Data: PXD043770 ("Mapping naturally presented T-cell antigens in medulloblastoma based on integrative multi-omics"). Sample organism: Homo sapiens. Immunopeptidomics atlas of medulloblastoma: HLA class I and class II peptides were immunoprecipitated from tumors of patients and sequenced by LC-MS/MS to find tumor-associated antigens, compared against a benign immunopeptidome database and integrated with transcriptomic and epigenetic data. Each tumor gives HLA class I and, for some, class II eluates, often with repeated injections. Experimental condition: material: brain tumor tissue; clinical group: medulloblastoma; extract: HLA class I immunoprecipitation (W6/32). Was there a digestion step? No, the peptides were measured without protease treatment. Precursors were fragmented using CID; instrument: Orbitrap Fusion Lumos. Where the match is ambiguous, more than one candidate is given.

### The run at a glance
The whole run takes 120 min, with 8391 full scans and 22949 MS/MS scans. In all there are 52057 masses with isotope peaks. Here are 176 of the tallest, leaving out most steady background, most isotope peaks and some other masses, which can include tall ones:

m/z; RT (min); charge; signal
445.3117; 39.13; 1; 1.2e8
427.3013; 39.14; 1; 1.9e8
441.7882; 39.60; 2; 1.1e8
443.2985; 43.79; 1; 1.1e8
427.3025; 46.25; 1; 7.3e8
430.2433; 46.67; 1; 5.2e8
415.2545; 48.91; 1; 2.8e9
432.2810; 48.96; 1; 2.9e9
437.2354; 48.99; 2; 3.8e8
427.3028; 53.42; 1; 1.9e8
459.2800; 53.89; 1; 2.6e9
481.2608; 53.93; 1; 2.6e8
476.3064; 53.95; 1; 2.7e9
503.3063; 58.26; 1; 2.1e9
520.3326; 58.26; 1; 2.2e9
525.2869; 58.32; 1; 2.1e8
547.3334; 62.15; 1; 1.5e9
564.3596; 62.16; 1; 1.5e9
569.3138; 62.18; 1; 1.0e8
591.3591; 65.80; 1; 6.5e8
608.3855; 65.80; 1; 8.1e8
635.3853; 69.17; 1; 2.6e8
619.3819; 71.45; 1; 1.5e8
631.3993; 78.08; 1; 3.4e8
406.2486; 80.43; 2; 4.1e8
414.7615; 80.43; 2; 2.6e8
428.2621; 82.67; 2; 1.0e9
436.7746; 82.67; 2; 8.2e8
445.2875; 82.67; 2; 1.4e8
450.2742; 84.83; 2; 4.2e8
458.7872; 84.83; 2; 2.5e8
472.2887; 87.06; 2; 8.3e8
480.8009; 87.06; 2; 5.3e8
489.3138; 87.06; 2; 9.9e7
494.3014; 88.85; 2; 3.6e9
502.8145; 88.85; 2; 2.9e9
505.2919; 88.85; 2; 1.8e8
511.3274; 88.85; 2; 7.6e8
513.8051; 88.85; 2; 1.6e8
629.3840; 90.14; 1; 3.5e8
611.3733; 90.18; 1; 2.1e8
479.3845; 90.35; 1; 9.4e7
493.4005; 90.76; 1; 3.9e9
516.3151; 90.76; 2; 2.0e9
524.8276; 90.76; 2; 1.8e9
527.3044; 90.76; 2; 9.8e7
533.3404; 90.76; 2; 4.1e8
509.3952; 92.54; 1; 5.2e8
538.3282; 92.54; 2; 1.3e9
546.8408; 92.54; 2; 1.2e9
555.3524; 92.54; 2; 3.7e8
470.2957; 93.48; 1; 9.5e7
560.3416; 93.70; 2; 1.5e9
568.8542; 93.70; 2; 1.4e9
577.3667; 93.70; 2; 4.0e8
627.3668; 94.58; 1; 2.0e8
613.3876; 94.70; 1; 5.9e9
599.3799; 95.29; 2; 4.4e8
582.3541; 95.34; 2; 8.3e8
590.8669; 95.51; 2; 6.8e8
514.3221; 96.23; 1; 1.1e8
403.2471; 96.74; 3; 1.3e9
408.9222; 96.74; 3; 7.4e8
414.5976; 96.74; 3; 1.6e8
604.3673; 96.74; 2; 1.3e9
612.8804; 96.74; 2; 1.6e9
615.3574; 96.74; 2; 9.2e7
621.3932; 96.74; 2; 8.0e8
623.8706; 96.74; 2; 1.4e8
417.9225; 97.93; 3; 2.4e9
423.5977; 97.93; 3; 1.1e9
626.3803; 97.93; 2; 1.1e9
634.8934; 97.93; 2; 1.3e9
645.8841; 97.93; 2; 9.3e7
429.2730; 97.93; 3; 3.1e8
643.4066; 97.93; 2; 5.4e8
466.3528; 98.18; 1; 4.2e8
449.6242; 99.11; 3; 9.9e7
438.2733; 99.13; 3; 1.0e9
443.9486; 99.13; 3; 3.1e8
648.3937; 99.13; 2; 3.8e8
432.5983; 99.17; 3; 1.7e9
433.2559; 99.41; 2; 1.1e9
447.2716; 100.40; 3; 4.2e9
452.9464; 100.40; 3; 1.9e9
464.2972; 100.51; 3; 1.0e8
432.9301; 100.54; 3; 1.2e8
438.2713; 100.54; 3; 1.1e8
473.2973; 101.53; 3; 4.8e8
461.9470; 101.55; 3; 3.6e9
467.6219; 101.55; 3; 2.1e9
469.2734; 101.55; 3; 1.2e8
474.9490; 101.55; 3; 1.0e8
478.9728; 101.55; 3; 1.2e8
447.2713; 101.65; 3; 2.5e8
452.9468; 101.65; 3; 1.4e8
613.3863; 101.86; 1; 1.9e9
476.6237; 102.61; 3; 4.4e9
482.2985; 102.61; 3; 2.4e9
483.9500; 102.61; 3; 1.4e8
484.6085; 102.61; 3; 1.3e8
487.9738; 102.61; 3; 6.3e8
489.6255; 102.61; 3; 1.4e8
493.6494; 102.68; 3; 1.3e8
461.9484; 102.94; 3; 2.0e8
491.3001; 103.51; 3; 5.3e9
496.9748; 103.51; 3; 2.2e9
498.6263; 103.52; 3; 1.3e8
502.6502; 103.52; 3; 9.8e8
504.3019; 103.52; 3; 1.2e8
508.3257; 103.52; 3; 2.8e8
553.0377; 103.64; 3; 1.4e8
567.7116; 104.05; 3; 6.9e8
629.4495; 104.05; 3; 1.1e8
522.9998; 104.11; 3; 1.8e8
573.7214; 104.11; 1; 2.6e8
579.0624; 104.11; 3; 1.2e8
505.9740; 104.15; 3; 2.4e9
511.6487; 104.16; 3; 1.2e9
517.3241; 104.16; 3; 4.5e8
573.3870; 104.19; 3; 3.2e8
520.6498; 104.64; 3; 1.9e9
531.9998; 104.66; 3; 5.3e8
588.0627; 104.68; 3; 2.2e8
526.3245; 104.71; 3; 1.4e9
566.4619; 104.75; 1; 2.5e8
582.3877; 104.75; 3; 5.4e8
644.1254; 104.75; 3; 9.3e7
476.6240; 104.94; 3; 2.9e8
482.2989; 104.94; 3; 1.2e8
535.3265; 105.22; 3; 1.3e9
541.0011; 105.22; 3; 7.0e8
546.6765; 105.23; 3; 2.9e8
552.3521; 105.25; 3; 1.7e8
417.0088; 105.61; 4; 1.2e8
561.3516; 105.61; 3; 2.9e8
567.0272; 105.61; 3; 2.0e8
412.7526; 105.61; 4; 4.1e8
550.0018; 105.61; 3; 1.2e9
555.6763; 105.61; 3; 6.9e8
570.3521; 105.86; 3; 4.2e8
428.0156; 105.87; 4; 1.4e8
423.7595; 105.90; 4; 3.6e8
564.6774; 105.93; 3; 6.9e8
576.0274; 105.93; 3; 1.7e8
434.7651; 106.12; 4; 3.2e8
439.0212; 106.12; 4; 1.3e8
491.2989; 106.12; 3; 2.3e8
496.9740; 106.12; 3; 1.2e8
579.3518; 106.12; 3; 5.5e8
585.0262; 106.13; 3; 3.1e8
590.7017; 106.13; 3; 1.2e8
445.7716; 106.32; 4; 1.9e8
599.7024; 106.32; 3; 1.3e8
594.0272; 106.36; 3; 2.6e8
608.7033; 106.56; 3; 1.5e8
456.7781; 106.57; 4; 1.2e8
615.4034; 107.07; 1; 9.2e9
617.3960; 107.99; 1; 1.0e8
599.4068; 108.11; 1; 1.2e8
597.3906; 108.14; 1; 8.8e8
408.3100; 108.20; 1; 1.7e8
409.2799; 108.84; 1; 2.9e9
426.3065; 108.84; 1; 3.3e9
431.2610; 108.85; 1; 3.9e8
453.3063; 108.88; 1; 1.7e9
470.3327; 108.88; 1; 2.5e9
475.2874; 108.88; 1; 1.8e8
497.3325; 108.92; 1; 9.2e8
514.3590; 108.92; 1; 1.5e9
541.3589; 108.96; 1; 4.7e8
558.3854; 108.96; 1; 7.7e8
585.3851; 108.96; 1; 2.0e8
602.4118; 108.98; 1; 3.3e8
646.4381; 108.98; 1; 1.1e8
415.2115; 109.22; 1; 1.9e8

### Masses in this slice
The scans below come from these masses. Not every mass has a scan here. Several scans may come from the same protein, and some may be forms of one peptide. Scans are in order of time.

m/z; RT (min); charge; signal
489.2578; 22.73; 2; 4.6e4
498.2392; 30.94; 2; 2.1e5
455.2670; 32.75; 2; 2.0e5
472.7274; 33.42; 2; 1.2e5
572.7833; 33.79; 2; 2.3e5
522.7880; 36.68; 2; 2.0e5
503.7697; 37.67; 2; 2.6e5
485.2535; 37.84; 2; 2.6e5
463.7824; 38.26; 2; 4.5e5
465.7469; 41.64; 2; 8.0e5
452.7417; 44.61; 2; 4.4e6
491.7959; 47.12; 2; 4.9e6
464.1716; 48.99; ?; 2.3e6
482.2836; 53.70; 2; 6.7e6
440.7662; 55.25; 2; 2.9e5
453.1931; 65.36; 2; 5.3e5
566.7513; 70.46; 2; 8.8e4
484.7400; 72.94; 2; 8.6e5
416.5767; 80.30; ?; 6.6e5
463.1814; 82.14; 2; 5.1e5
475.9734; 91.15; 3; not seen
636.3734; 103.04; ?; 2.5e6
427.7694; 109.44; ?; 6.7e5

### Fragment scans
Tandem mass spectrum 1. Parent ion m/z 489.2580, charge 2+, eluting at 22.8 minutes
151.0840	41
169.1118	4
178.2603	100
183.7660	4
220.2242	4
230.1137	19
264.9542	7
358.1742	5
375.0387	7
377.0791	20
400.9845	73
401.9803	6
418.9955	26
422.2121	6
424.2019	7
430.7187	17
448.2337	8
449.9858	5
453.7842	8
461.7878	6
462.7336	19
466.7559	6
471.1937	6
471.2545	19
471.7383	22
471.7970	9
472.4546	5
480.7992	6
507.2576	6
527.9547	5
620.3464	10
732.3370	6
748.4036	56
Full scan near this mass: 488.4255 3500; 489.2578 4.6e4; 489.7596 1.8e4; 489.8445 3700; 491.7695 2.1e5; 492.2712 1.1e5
Marked peaks: 230.1137 -> b2 | 358.1742 -> b3 | 422.2121 -> b7-NH3++ | 430.7187 -> b7++ | 471.2545 -> b4 | 507.2576 -> y4 | 620.3464 -> y5 | 732.3370 -> b6 | 748.4036 -> y6
Top candidate: TQQIM(+15.99)NKV
Estimated confidence: near certain, 99%
Alternative assignments: nothing close
Protein: ABC-type organic anion transporter ABCA8 (ABCA8, O94911)

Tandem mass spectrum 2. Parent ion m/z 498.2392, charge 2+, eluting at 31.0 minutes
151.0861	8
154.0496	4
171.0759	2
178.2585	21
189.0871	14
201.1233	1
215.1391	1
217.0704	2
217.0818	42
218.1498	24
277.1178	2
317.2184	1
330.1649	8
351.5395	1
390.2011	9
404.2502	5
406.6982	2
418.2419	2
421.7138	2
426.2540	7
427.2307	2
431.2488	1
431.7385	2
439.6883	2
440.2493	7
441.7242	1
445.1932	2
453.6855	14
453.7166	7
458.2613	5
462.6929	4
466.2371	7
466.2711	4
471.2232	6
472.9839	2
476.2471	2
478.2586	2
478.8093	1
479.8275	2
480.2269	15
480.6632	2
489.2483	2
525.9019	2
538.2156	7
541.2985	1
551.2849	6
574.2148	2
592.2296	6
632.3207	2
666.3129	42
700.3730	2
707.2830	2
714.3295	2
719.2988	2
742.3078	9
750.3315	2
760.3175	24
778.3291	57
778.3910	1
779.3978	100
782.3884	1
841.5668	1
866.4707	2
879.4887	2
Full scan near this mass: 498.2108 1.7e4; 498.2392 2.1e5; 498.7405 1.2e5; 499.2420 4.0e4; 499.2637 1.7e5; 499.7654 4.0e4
Marked peaks: 189.0871 -> a2 | 201.1233 -> y2-NH3 | 217.0818 -> b2 | 218.1498 -> y2 | 317.2184 -> y3 | 330.1649 -> b3 | 390.2011 -> y7++ | 404.2502 -> y4 | 445.1932 -> b4 | 453.7166 -> b8++ | 466.2371 -> precursor-CH4SO++ | 551.2849 -> y5 | 574.2148 -> b5-H2O | 592.2296 -> b5 | 666.3129 -> y6 | 714.3295 -> b7-CH4SO | 750.3315 -> a7 | 760.3175 -> b7-H2O | 778.3291 -> b7 | 779.3978 -> y7
Top candidate: SEIDM(+15.99)SVKA
Estimated confidence: near certain, 99%
Alternative assignments: nothing close
Protein: Sodium-dependent phosphate transporter 1 (SLC20A1, Q8WUM9)

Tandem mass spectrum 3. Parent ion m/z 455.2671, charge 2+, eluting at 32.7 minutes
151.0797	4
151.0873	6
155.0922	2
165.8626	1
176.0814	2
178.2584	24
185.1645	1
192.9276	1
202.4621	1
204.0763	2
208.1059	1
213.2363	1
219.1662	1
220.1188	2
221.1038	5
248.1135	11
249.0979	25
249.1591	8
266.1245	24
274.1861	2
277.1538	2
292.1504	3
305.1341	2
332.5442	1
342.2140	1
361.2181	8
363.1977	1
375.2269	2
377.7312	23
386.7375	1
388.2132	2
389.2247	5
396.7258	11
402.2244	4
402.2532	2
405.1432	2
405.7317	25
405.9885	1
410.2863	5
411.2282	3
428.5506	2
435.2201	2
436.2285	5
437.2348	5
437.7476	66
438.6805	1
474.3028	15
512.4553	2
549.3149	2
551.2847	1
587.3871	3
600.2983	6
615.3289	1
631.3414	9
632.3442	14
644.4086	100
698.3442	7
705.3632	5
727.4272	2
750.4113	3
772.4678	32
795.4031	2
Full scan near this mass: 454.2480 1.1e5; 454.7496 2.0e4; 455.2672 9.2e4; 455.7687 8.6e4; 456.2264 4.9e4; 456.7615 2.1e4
Marked peaks: 248.1135 -> b2-H2O | 249.0979 -> b2-NH3 | 266.1245 -> b2 | 274.1861 -> y2 | 305.1341 -> b3-H2O | 361.2181 -> y3 | 377.7312 -> y7-H2O++ | 386.7375 -> y7++ | 388.2132 -> b7-NH3++ | 396.7258 -> b7++ | 436.2285 -> b4 | 474.3028 -> y4 | 549.3149 -> b5 | 587.3871 -> y5 | 644.4086 -> y6 | 772.4678 -> y7
Top candidate: HQGILSRV
Estimated confidence: near certain, 99%
Alternative assignments: nothing close
Protein: Nuclear pore complex protein Nup153 (NUP153, P49790)

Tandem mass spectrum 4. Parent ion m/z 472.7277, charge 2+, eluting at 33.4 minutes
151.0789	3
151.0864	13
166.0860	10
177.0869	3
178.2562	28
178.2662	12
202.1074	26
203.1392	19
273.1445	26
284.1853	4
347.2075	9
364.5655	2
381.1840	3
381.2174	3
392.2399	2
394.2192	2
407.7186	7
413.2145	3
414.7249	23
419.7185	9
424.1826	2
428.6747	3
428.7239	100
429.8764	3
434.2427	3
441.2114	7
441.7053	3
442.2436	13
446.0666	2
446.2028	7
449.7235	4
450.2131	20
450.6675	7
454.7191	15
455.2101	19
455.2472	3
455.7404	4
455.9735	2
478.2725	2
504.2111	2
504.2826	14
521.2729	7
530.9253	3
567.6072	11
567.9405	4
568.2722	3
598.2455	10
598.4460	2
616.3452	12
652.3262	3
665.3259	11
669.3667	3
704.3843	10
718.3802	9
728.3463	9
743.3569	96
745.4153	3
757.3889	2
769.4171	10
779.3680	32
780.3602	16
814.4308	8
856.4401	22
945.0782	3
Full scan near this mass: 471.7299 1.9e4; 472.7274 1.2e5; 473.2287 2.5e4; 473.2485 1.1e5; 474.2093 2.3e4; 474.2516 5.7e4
Marked peaks: 166.0860 -> y1 | 347.2075 -> b3 | 381.1840 -> b8-H2O++ | 424.1826 -> y4 | 434.2427 -> b4 | 521.2729 -> b5 | 598.2455 -> y6 | 665.3259 -> b7 | 779.3680 -> b8
Top candidate: KAFSSGSNF
Estimated confidence: very likely, 90%
Alternative assignments: nothing close
Protein: Zinc finger protein 566 (ZNF566, Q969W8)

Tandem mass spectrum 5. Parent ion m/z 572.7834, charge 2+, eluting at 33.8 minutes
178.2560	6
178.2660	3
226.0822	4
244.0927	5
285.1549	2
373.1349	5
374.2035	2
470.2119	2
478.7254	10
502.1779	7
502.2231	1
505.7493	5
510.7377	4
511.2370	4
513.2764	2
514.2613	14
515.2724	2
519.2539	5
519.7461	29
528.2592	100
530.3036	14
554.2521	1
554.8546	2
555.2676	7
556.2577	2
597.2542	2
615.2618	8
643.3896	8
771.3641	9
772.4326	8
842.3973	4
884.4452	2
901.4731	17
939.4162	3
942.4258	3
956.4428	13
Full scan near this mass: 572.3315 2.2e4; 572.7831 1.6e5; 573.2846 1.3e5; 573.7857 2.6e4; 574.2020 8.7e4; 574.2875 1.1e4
Marked peaks: 226.0822 -> b2-H2O | 244.0927 -> b2 | 285.1549 -> y3-H2O | 373.1349 -> b3 | 374.2035 -> y4 | 470.2119 -> b8-NH3++ | 478.7254 -> b8++ | 502.1779 -> b4 | 513.2764 -> y5-NH3 | 519.2539 -> b9-H2O++ | 519.7461 -> b9-NH3++ | 528.2592 -> b9++ | 530.3036 -> y5 | 597.2542 -> b5-H2O | 615.2618 -> b5 | 643.3896 -> y6 | 771.3641 -> b6 | 772.4326 -> y7 | 842.3973 -> b7 | 884.4452 -> y8-NH3 | 901.4731 -> y8 | 939.4162 -> b8-NH3 | 956.4428 -> b8
Top candidate: NEEEIRANVA
Estimated confidence: near certain, 99%
Alternative assignments: nothing close
Protein: Syntenin-1 (SDCBP, O00560)

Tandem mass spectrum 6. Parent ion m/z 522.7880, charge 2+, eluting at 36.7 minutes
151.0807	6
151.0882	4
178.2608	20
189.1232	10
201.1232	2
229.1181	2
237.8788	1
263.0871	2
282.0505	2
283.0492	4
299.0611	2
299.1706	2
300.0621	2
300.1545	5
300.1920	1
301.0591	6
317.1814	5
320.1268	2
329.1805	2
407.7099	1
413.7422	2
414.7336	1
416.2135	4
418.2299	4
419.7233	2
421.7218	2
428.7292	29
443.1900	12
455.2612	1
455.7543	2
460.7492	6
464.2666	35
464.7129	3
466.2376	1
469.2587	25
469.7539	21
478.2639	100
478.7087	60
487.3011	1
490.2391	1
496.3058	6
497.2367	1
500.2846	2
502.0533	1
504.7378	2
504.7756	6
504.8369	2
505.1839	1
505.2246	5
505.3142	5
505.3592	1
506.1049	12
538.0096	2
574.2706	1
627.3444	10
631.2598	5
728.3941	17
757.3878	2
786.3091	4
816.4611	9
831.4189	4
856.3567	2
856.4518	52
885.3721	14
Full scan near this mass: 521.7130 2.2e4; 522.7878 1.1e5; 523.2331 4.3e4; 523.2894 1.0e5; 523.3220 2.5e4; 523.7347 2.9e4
Marked peaks: 189.1232 -> y2 | 201.1232 -> a2 | 229.1181 -> b2 | 299.1706 -> y3-H2O | 300.1545 -> y3-NH3 | 317.1814 -> y3 | 329.1805 -> int TQV | 418.2299 -> y4 | 419.7233 -> b7-H2O++ | 428.7292 -> b7++ | 469.2587 -> b8-H2O++ | 469.7539 -> b8-NH3++ | 478.2639 -> b8++ | 497.2367 -> b4-NH3 | 500.2846 -> int ERIT | 627.3444 -> b5 | 728.3941 -> b6 | 816.4611 -> y7 | 856.4518 -> b7
Top candidate: VEERITQVA
Estimated confidence: near certain, 99%
Alternative assignments: nothing close
Protein: Chromodomain-helicase-DNA-binding protein 4 (CHD4, Q14839) (or a close relative)

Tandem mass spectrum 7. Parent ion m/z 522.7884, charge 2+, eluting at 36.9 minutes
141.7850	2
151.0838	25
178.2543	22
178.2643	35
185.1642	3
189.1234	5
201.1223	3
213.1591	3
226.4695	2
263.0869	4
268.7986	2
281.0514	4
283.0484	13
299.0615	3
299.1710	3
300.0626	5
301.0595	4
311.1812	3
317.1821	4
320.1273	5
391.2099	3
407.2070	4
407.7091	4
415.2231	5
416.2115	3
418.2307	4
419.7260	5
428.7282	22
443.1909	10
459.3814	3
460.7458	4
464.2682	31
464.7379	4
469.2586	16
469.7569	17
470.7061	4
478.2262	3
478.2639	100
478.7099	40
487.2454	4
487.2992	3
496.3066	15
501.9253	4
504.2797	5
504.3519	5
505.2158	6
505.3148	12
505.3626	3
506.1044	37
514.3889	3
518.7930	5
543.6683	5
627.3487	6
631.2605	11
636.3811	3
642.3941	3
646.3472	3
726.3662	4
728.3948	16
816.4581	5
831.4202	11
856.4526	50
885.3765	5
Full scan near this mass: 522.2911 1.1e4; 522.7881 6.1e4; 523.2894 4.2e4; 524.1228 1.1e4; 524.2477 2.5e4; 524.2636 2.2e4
Same precursor as scan 6 and at about the same time. Shared peaks include that scan's b6, b7, b7++, b8++, y2, y3, y4 and y7.
Marked peaks: 189.1234 -> y2 | 201.1223 -> a2 | 299.1710 -> y3-H2O | 317.1821 -> y3 | 418.2307 -> y4 | 419.7260 -> b7-H2O++ | 428.7282 -> b7++ | 464.7379 -> y8-NH3++ | 469.2586 -> b8-H2O++ | 469.7569 -> b8-H2O++ M+1 | 478.2639 -> b8++ | 627.3487 -> b5 | 728.3948 -> b6 | 816.4581 -> y7 | 856.4526 -> b7
Top candidate: VEERITQVA
Estimated confidence: very likely, 95%
Alternative assignments: nothing close
Protein: Chromodomain-helicase-DNA-binding protein 4 (CHD4, Q14839) (or a close relative)

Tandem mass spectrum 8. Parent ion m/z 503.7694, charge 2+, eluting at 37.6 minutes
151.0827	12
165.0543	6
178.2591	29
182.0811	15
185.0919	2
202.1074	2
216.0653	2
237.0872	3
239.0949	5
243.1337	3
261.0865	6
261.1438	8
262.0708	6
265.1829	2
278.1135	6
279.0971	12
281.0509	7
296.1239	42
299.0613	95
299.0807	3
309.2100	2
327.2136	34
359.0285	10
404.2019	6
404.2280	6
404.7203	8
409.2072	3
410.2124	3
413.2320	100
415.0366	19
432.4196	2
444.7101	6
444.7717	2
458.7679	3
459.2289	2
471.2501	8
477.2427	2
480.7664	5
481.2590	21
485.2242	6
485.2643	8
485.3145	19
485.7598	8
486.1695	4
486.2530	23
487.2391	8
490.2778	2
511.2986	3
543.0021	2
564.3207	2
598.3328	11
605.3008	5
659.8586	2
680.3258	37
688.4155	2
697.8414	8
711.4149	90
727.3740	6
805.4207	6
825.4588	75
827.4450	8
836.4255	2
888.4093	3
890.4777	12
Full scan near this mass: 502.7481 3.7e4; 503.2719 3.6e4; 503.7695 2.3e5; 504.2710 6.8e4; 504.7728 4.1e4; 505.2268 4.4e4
Marked peaks: 182.0811 -> y1 | 185.0919 -> int PS | 278.1135 -> y2-H2O | 279.0971 -> y2-NH3 | 296.1239 -> y2 | 327.2136 -> b3 | 404.2280 -> b8-H2O++ | 404.7203 -> b8-NH3++ | 409.2072 -> y3 | 413.2320 -> b8++ | 511.2986 -> b5 | 598.3328 -> b6 | 680.3258 -> y6 | 711.4149 -> b7 | 825.4588 -> b8 | 836.4255 -> y7
Top candidate: VARPSSINY
Estimated confidence: near certain, 99%
Alternative assignments: nothing close
Protein: Syntenin-1 (SDCBP, O00560)

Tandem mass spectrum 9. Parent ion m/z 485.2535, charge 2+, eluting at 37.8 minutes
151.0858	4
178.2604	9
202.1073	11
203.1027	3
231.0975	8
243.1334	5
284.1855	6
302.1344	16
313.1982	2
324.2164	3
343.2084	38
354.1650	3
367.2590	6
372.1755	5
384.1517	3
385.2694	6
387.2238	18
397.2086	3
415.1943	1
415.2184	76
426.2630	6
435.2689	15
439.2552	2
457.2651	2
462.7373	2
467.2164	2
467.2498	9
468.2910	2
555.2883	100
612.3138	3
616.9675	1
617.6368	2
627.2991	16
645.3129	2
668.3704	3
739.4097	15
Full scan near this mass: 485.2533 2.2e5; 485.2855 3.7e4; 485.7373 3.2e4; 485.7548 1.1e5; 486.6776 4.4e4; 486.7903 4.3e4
Marked peaks: 203.1027 -> a2 | 231.0975 -> b2 | 302.1344 -> b3 | 343.2084 -> y3 | 387.2238 -> a4 | 397.2086 -> b4-H2O | 415.2184 -> b4 | 555.2883 -> y5 | 627.2991 -> b6 | 668.3704 -> y6 | 739.4097 -> y7
Top candidate: TEAIPDPRA
Estimated confidence: near certain, 99%
Alternative assignments: nothing close
Protein: Sarcoplasmic/endoplasmic reticulum calcium ATPase 3 (ATP2A3, Q93084)

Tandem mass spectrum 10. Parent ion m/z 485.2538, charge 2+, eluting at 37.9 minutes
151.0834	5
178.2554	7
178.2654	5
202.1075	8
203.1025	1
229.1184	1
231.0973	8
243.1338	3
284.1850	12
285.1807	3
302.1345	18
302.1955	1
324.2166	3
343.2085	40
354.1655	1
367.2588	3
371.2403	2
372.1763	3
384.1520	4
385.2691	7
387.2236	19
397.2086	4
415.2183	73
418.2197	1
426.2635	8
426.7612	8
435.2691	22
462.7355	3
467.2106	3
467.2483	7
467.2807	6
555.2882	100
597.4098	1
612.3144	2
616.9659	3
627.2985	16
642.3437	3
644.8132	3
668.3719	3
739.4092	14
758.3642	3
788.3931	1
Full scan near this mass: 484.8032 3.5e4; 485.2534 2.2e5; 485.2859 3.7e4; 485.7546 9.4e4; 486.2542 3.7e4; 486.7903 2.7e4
The same precursor as scan 9 and at about the same time. Recurring here: that scan's b2, b3, b4, b6, y3, y5, y6 and y7.
Marked peaks: 203.1025 -> a2 | 231.0973 -> b2 | 302.1345 -> b3 | 343.2085 -> y3 | 387.2236 -> a4 | 397.2086 -> b4-H2O | 415.2183 -> b4 | 555.2882 -> y5 | 627.2985 -> b6 | 668.3719 -> y6 | 739.4092 -> y7
Top candidate: TEAIPDPRA
Estimated confidence: near certain, 99%
Alternative assignments: nothing close
Protein: Sarcoplasmic/endoplasmic reticulum calcium ATPase 3 (ATP2A3, Q93084)

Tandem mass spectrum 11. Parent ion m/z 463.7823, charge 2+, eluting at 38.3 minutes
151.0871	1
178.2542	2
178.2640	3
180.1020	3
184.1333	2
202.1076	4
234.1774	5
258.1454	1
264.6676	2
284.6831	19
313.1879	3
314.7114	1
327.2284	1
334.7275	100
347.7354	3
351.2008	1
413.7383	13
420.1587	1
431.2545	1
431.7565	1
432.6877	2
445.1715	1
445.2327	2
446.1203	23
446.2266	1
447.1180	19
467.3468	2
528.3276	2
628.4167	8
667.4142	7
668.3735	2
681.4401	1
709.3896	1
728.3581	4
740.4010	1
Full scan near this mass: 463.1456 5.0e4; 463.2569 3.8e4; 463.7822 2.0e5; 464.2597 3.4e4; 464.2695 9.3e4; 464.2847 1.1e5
Marked peaks: no assignments
Top candidate: none found

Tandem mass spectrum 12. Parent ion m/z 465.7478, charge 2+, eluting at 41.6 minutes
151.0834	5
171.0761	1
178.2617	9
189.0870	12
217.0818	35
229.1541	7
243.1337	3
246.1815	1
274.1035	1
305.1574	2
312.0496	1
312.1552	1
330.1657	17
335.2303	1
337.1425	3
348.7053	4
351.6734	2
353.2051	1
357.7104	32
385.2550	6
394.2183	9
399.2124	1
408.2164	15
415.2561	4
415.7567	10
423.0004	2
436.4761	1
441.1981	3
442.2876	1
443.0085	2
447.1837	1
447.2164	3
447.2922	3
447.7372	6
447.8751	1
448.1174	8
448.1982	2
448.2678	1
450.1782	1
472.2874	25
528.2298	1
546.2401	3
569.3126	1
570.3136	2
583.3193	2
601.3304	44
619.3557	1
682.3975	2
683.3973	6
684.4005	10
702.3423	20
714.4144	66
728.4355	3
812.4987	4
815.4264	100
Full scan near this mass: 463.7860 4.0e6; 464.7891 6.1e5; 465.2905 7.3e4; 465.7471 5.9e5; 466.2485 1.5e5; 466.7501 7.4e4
Marked peaks: 189.0870 -> a2 | 217.0818 -> b2 | 229.1541 -> y2 | 243.1337 -> int EI | 312.1552 -> b3-H2O | 330.1657 -> b3 | 348.7053 -> y6-H2O++ | 351.6734 -> b6++ | 357.7104 -> y6++ | 385.2550 -> y3 | 399.2124 -> b7-H2O++ | 408.2164 -> b7++ | 441.1981 -> b4-H2O | 472.2874 -> y4 | 528.2298 -> b5-H2O | 546.2401 -> b5 | 583.3193 -> y5-H2O | 601.3304 -> y5 | 702.3423 -> b6 | 714.4144 -> y6 | 815.4264 -> b7
Top candidate: SEIESRLP
Estimated confidence: near certain, 99%
Alternative assignments: nothing close
Protein: Transcription factor RFX3 (RFX3, P48380)

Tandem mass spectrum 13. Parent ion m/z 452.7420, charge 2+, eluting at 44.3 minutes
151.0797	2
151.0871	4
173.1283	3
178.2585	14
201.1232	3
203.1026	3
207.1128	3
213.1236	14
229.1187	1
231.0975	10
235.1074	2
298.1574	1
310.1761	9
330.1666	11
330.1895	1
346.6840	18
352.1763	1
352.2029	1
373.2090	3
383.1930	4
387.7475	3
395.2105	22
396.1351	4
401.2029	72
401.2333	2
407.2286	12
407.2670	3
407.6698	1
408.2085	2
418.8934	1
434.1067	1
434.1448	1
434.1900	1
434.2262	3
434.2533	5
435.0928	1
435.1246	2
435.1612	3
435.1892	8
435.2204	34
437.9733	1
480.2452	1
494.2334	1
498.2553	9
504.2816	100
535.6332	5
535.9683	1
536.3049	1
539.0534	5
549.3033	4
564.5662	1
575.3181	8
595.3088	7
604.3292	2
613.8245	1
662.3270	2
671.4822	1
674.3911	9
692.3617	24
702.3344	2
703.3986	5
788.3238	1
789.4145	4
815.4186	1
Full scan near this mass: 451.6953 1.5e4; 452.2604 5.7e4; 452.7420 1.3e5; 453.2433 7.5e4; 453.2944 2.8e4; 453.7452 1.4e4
Marked peaks: 201.1232 -> int EV-CO | 203.1026 -> a2 | 213.1236 -> y2 | 229.1187 -> int EV | 231.0975 -> b2 | 310.1761 -> y3 | 330.1666 -> b3 | 373.2090 -> a4 | 383.1930 -> b4-H2O | 401.2029 -> b4 | 407.2286 -> y4 | 480.2452 -> b5-H2O | 498.2553 -> b5 | 504.2816 -> y5 | 575.3181 -> y6 | 595.3088 -> b6 | 674.3911 -> y7 | 692.3617 -> b7 | 789.4145 -> b8
Top candidate: TEVAPPPPP
Estimated confidence: near certain, 99%
Alternative assignments: nothing close
Protein: Chromodomain-helicase-DNA-binding protein 4 (CHD4, Q14839)

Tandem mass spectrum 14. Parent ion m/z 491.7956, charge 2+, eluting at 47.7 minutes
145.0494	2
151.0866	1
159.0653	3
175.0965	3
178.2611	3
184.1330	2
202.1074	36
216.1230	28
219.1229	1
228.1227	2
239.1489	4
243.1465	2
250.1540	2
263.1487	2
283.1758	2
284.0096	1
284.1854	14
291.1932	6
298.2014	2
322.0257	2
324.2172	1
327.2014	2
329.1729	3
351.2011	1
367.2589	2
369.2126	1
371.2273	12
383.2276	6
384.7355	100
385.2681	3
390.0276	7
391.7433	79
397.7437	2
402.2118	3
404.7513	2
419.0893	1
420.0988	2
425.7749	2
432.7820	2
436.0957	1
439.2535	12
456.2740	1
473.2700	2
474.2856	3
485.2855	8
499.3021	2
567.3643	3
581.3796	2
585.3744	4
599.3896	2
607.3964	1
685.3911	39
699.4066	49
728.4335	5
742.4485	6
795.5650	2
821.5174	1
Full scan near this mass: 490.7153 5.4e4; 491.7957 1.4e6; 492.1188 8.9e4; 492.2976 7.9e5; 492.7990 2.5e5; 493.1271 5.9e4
Marked peaks: no assignments
Top candidate: unidentified

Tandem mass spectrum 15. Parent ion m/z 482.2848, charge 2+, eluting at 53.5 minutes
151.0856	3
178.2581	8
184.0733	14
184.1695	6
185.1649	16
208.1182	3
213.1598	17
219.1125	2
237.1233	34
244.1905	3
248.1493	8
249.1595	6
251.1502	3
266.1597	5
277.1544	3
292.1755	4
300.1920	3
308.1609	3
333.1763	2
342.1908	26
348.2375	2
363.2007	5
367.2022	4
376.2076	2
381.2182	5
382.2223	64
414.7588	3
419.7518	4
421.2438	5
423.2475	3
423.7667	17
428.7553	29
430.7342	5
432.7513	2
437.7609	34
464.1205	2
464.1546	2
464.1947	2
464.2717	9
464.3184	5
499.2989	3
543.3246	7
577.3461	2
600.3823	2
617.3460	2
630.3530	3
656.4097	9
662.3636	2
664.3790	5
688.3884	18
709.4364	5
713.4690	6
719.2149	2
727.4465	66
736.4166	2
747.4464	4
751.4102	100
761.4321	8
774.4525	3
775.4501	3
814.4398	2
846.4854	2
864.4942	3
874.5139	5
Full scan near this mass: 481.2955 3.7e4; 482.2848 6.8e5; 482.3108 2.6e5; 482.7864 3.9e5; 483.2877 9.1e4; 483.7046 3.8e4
Marked peaks: 185.1649 -> a2 | 213.1598 -> b2 | 219.1125 -> y2-H2O | 237.1233 -> y2 | 300.1920 -> b3 | 308.1609 -> y3 | 367.2022 -> y7-H2O++ | 376.2076 -> y7++ | 421.2438 -> y4 | 428.7553 -> b8-H2O++ | 432.7513 -> y8++ | 437.7609 -> b8++ | 543.3246 -> b5 | 577.3461 -> y5 | 656.4097 -> b6 | 664.3790 -> y6 | 709.4364 -> b7-H2O | 727.4465 -> b7 | 751.4102 -> y7 | 846.4854 -> y8-H2O | 864.4942 -> y8 | 874.5139 -> b8
Top candidate: VLSSRLAFA
Estimated confidence: near certain, 99%
Alternative assignments: nothing close
Protein: HLA class II histocompatibility antigen, DR beta 3 chain (HLA-DRB3, P79483)

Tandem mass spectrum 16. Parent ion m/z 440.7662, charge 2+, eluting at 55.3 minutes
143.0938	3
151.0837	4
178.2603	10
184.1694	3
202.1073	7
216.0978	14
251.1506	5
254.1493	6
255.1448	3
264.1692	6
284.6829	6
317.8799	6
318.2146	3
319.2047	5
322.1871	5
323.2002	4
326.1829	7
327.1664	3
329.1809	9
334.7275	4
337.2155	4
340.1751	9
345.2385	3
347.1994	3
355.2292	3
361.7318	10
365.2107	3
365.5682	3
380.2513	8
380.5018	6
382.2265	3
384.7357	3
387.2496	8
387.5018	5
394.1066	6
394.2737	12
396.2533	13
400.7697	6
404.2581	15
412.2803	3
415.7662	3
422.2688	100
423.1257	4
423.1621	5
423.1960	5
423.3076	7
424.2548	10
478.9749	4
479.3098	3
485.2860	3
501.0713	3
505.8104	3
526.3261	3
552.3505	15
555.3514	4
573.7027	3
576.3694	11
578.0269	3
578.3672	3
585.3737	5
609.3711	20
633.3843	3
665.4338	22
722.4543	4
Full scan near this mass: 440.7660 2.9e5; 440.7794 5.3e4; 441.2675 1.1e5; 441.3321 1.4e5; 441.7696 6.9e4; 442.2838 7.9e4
Marked peaks: 254.1493 -> b3-H2O | 326.1829 -> y3 | 329.1809 -> b4 | 361.7318 -> y7++ | 382.2265 -> b8++ | 424.2548 -> b5-H2O | 552.3505 -> y5 | 555.3514 -> b6 | 609.3711 -> y6 | 722.4543 -> y7
Top candidate: GTIGLIHAV
Estimated confidence: likely, 80%
Alternative assignments: SQLLLAHV [long shot, 5%]

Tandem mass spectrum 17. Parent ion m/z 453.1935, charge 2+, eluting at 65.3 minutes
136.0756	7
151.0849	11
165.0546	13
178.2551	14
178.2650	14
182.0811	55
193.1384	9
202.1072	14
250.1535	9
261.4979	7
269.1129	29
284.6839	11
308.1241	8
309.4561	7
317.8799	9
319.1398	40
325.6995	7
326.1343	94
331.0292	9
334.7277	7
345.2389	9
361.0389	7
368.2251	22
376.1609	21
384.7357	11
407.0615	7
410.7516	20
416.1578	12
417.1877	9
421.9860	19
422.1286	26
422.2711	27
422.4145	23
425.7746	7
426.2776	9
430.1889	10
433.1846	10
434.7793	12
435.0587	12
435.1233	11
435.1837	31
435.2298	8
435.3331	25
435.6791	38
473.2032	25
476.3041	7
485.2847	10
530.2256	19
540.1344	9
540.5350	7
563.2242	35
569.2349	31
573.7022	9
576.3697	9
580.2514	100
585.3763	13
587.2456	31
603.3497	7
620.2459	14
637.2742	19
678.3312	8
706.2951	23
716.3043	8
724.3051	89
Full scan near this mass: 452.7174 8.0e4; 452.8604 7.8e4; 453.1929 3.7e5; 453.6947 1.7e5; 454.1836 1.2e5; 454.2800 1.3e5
Marked peaks: 136.0756 -> Y immonium | 182.0811 -> y1 | 269.1129 -> y2 | 308.1241 -> y3-H2O | 319.1398 -> b3 | 326.1343 -> y3 | 376.1609 -> b4 | 416.1578 -> b5-NH3 | 433.1846 -> b5 | 473.2032 -> y4 | 530.2256 -> y5 | 563.2242 -> b6-NH3 | 569.2349 -> y6-H2O | 580.2514 -> b6 | 587.2456 -> y6 | 620.2459 -> b7-NH3 | 637.2742 -> b7 | 706.2951 -> b8-H2O | 716.3043 -> y7-H2O | 724.3051 -> b8
Top candidate: NGFGGFGSY
Estimated confidence: near certain, 99%
Alternative assignments: nothing close
Protein: Heterogeneous nuclear ribonucleoprotein A0 (HNRNPA0, Q13151)

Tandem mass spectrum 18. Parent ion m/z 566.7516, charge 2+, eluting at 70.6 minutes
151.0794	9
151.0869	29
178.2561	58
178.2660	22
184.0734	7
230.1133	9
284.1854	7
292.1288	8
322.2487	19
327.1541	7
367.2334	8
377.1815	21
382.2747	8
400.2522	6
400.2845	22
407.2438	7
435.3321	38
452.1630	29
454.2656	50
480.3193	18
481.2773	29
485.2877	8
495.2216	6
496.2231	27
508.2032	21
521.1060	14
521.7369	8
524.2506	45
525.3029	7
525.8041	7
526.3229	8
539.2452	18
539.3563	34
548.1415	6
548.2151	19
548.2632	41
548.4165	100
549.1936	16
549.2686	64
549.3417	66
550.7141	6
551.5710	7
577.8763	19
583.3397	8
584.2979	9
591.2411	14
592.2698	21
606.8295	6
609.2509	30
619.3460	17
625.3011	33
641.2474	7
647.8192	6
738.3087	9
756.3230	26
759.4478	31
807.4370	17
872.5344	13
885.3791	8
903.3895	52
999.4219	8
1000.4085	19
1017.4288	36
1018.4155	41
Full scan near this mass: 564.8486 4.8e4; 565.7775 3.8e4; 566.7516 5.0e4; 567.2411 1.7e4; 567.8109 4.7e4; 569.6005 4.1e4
Marked peaks: 230.1133 -> y2 | 377.1815 -> y3 | 508.2032 -> b4 | 524.2506 -> y4 | 591.2411 -> b5-H2O | 609.2509 -> b5 | 625.3011 -> y5 | 738.3087 -> b6-H2O | 756.3230 -> b6 | 885.3791 -> b7-H2O | 903.3895 -> b7 | 999.4219 -> b8-H2O | 1000.4085 -> b8-NH3 | 1017.4288 -> b8
Top candidate: SEYQTFFNP
Estimated confidence: near certain, 99%
Alternative assignments: nothing close
Protein: Prothrombin (F2, P00734)

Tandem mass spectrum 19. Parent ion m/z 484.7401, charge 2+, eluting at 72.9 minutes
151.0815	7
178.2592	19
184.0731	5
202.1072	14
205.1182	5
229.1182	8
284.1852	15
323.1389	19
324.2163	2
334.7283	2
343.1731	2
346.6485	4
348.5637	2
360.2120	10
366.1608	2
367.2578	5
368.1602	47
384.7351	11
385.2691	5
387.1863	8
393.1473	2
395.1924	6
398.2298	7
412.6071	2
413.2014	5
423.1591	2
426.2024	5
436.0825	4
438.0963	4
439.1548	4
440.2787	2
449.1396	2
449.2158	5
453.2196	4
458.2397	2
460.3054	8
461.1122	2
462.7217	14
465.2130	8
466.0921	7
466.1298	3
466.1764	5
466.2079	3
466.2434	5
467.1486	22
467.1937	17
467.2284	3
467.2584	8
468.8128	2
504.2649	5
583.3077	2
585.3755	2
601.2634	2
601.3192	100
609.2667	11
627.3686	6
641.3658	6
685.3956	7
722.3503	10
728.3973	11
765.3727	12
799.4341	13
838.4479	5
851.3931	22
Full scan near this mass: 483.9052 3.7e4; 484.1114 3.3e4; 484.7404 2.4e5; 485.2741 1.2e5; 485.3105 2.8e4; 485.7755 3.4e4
Marked peaks: 229.1182 -> y2-H2O | 360.2120 -> y3 | 368.1602 -> b3 | 387.1863 -> int GSIE | 465.2130 -> b4 | 504.2649 -> y5 | 583.3077 -> y6-H2O | 601.3192 -> y6 | 609.2667 -> b6 | 722.3503 -> b7 | 851.3931 -> b8
Top candidate: GFYPGSIEV
Estimated confidence: near certain, 99%
Alternative assignments: nothing close
Protein: HLA class II histocompatibility antigen, DR beta 3 chain (HLA-DRB3, P79483) (or a close relative)
Apparently also in the isolation window: GLASFKSFL (2+, m/z 485.27): 641.3658 -> y5 | 728.3973 -> y6 | 799.4341 -> y7 | 838.4479 -> b8

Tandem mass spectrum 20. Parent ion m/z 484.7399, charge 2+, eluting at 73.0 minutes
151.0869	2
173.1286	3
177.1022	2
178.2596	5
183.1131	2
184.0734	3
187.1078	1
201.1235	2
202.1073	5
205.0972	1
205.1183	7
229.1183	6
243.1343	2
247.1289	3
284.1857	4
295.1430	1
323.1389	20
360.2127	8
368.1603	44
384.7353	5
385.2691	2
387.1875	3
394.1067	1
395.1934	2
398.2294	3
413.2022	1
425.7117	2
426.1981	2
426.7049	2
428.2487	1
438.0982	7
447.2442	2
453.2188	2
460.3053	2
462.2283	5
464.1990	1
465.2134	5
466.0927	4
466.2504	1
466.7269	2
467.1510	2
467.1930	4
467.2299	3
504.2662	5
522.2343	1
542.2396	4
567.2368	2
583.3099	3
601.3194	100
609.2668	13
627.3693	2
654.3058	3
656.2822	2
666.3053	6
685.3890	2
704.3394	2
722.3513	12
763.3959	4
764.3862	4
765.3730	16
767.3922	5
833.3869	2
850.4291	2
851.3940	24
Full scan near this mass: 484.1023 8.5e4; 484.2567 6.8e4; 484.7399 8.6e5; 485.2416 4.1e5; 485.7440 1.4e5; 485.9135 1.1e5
Same precursor as scan 19 and at about the same time. The peaks in common include that scan's b3, b4, b6, b7, b8, y3, y5 and y6.
Marked peaks: 173.1286 -> int SI-CO | 177.1022 -> a2 | 183.1131 -> int SI-H2O | 201.1235 -> int SI | 205.0972 -> b2 | 229.1183 -> y2-H2O | 243.1343 -> int IE | 247.1289 -> y2 | 360.2127 -> y3 | 368.1603 -> b3 | 387.1875 -> int GSIE | 447.2442 -> y4 | 465.2134 -> b4 | 504.2662 -> y5 | 522.2343 -> b5 | 583.3099 -> y6-H2O | 601.3194 -> y6 | 609.2668 -> b6 | 704.3394 -> b7-H2O | 722.3513 -> b7 | 764.3862 -> y7 | 833.3869 -> b8-H2O | 851.3940 -> b8
Top candidate: GFYPGSIEV
Estimated confidence: near certain, 99%
Alternative assignments: nothing close
Protein: HLA class II histocompatibility antigen, DR beta 3 chain (HLA-DRB3, P79483) (or a close relative)

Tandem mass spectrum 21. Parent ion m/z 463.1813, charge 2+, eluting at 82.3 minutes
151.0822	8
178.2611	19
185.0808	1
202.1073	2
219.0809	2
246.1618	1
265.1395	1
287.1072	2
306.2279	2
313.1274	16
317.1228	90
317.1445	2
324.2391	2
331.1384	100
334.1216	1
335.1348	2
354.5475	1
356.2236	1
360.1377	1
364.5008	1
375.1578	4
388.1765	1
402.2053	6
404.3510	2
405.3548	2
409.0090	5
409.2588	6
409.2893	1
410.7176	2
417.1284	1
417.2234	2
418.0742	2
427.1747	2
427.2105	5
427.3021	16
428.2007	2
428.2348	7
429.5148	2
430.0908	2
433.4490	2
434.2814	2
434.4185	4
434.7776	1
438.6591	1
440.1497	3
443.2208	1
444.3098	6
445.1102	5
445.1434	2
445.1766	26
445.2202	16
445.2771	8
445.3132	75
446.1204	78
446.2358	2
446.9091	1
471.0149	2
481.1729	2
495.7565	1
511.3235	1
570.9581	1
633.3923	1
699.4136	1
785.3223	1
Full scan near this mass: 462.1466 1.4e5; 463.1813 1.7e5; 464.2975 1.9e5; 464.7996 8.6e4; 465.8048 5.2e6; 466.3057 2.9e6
Marked peaks: no assignments
Top candidate: no reliable match

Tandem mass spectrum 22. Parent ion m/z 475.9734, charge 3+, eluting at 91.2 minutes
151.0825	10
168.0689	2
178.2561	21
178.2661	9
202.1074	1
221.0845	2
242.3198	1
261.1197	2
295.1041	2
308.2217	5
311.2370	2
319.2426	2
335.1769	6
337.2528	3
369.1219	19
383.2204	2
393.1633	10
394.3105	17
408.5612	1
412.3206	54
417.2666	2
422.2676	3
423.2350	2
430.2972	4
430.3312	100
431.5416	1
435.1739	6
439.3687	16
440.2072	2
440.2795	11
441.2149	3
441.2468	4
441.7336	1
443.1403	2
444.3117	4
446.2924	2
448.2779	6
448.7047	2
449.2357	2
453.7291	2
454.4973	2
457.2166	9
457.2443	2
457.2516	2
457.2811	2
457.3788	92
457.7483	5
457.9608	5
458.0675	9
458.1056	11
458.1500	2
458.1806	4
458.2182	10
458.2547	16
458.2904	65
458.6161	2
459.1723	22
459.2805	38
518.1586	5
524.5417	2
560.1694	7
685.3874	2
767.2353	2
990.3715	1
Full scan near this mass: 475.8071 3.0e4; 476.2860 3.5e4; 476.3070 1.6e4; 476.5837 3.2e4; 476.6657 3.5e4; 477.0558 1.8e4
Marked peaks: no assignments
Top candidate: unassigned

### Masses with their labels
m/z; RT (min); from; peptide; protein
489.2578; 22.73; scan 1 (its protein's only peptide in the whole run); TQQIM(+15.99)NKV; ABCA8 (rests on one peptide)
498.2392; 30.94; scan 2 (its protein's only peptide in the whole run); SEIDM(+15.99)SVKA; SLC20A1 (rests on one peptide)
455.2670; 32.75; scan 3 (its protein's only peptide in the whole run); HQGILSRV; NUP153 (rests on one peptide)
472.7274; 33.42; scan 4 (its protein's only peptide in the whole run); KAFSSGSNF; ZNF566 (rests on one peptide)
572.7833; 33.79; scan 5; NEEEIRANVA; SDCBP
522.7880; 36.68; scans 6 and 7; VEERITQVA; CHD4 (or a close relative)
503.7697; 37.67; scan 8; VARPSSINY; SDCBP
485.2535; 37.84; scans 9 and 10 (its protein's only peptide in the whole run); TEAIPDPRA; ATP2A3 (rests on one peptide)
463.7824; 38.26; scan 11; unlabelled; -
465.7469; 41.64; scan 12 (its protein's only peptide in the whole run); SEIESRLP; RFX3 (rests on one peptide)
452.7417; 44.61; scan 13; TEVAPPPPP; CHD4
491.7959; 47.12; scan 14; unlabelled; -
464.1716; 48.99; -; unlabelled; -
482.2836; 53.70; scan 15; VLSSRLAFA; HLA-DRB3
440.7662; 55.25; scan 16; GTIGLIHAV (uncertain); -
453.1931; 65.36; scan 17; NGFGGFGSY; HNRNPA0
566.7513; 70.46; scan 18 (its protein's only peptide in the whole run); SEYQTFFNP; F2 (rests on one peptide)
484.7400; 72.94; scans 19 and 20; GFYPGSIEV; HLA-DRB3 (or a close relative)
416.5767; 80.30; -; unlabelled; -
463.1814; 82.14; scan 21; unlabelled; -
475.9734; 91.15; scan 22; unlabelled; -
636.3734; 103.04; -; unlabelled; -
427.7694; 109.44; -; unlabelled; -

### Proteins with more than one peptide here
- Scans 5 and 8: 2 peptides of Syntenin-1 (SDCBP, O00560). These scans cover residues 62-71 and 83-91 of its 298 residues.
- Scans 6, 7 and 13: 2 peptides of Chromodomain-helicase-DNA-binding protein 4 (CHD4, Q14839). These scans cover residues 244-252 and 1180-1188 of its 1912 residues. 1 of the peptides could also come from a close relative.
- Scans 15, 19 and 20: 2 peptides of HLA class II histocompatibility antigen, DR beta 3 chain (HLA-DRB3, P79483). These scans cover residues 21-29 and 150-158 of its 266 residues. 1 of the peptides could also come from a close relative.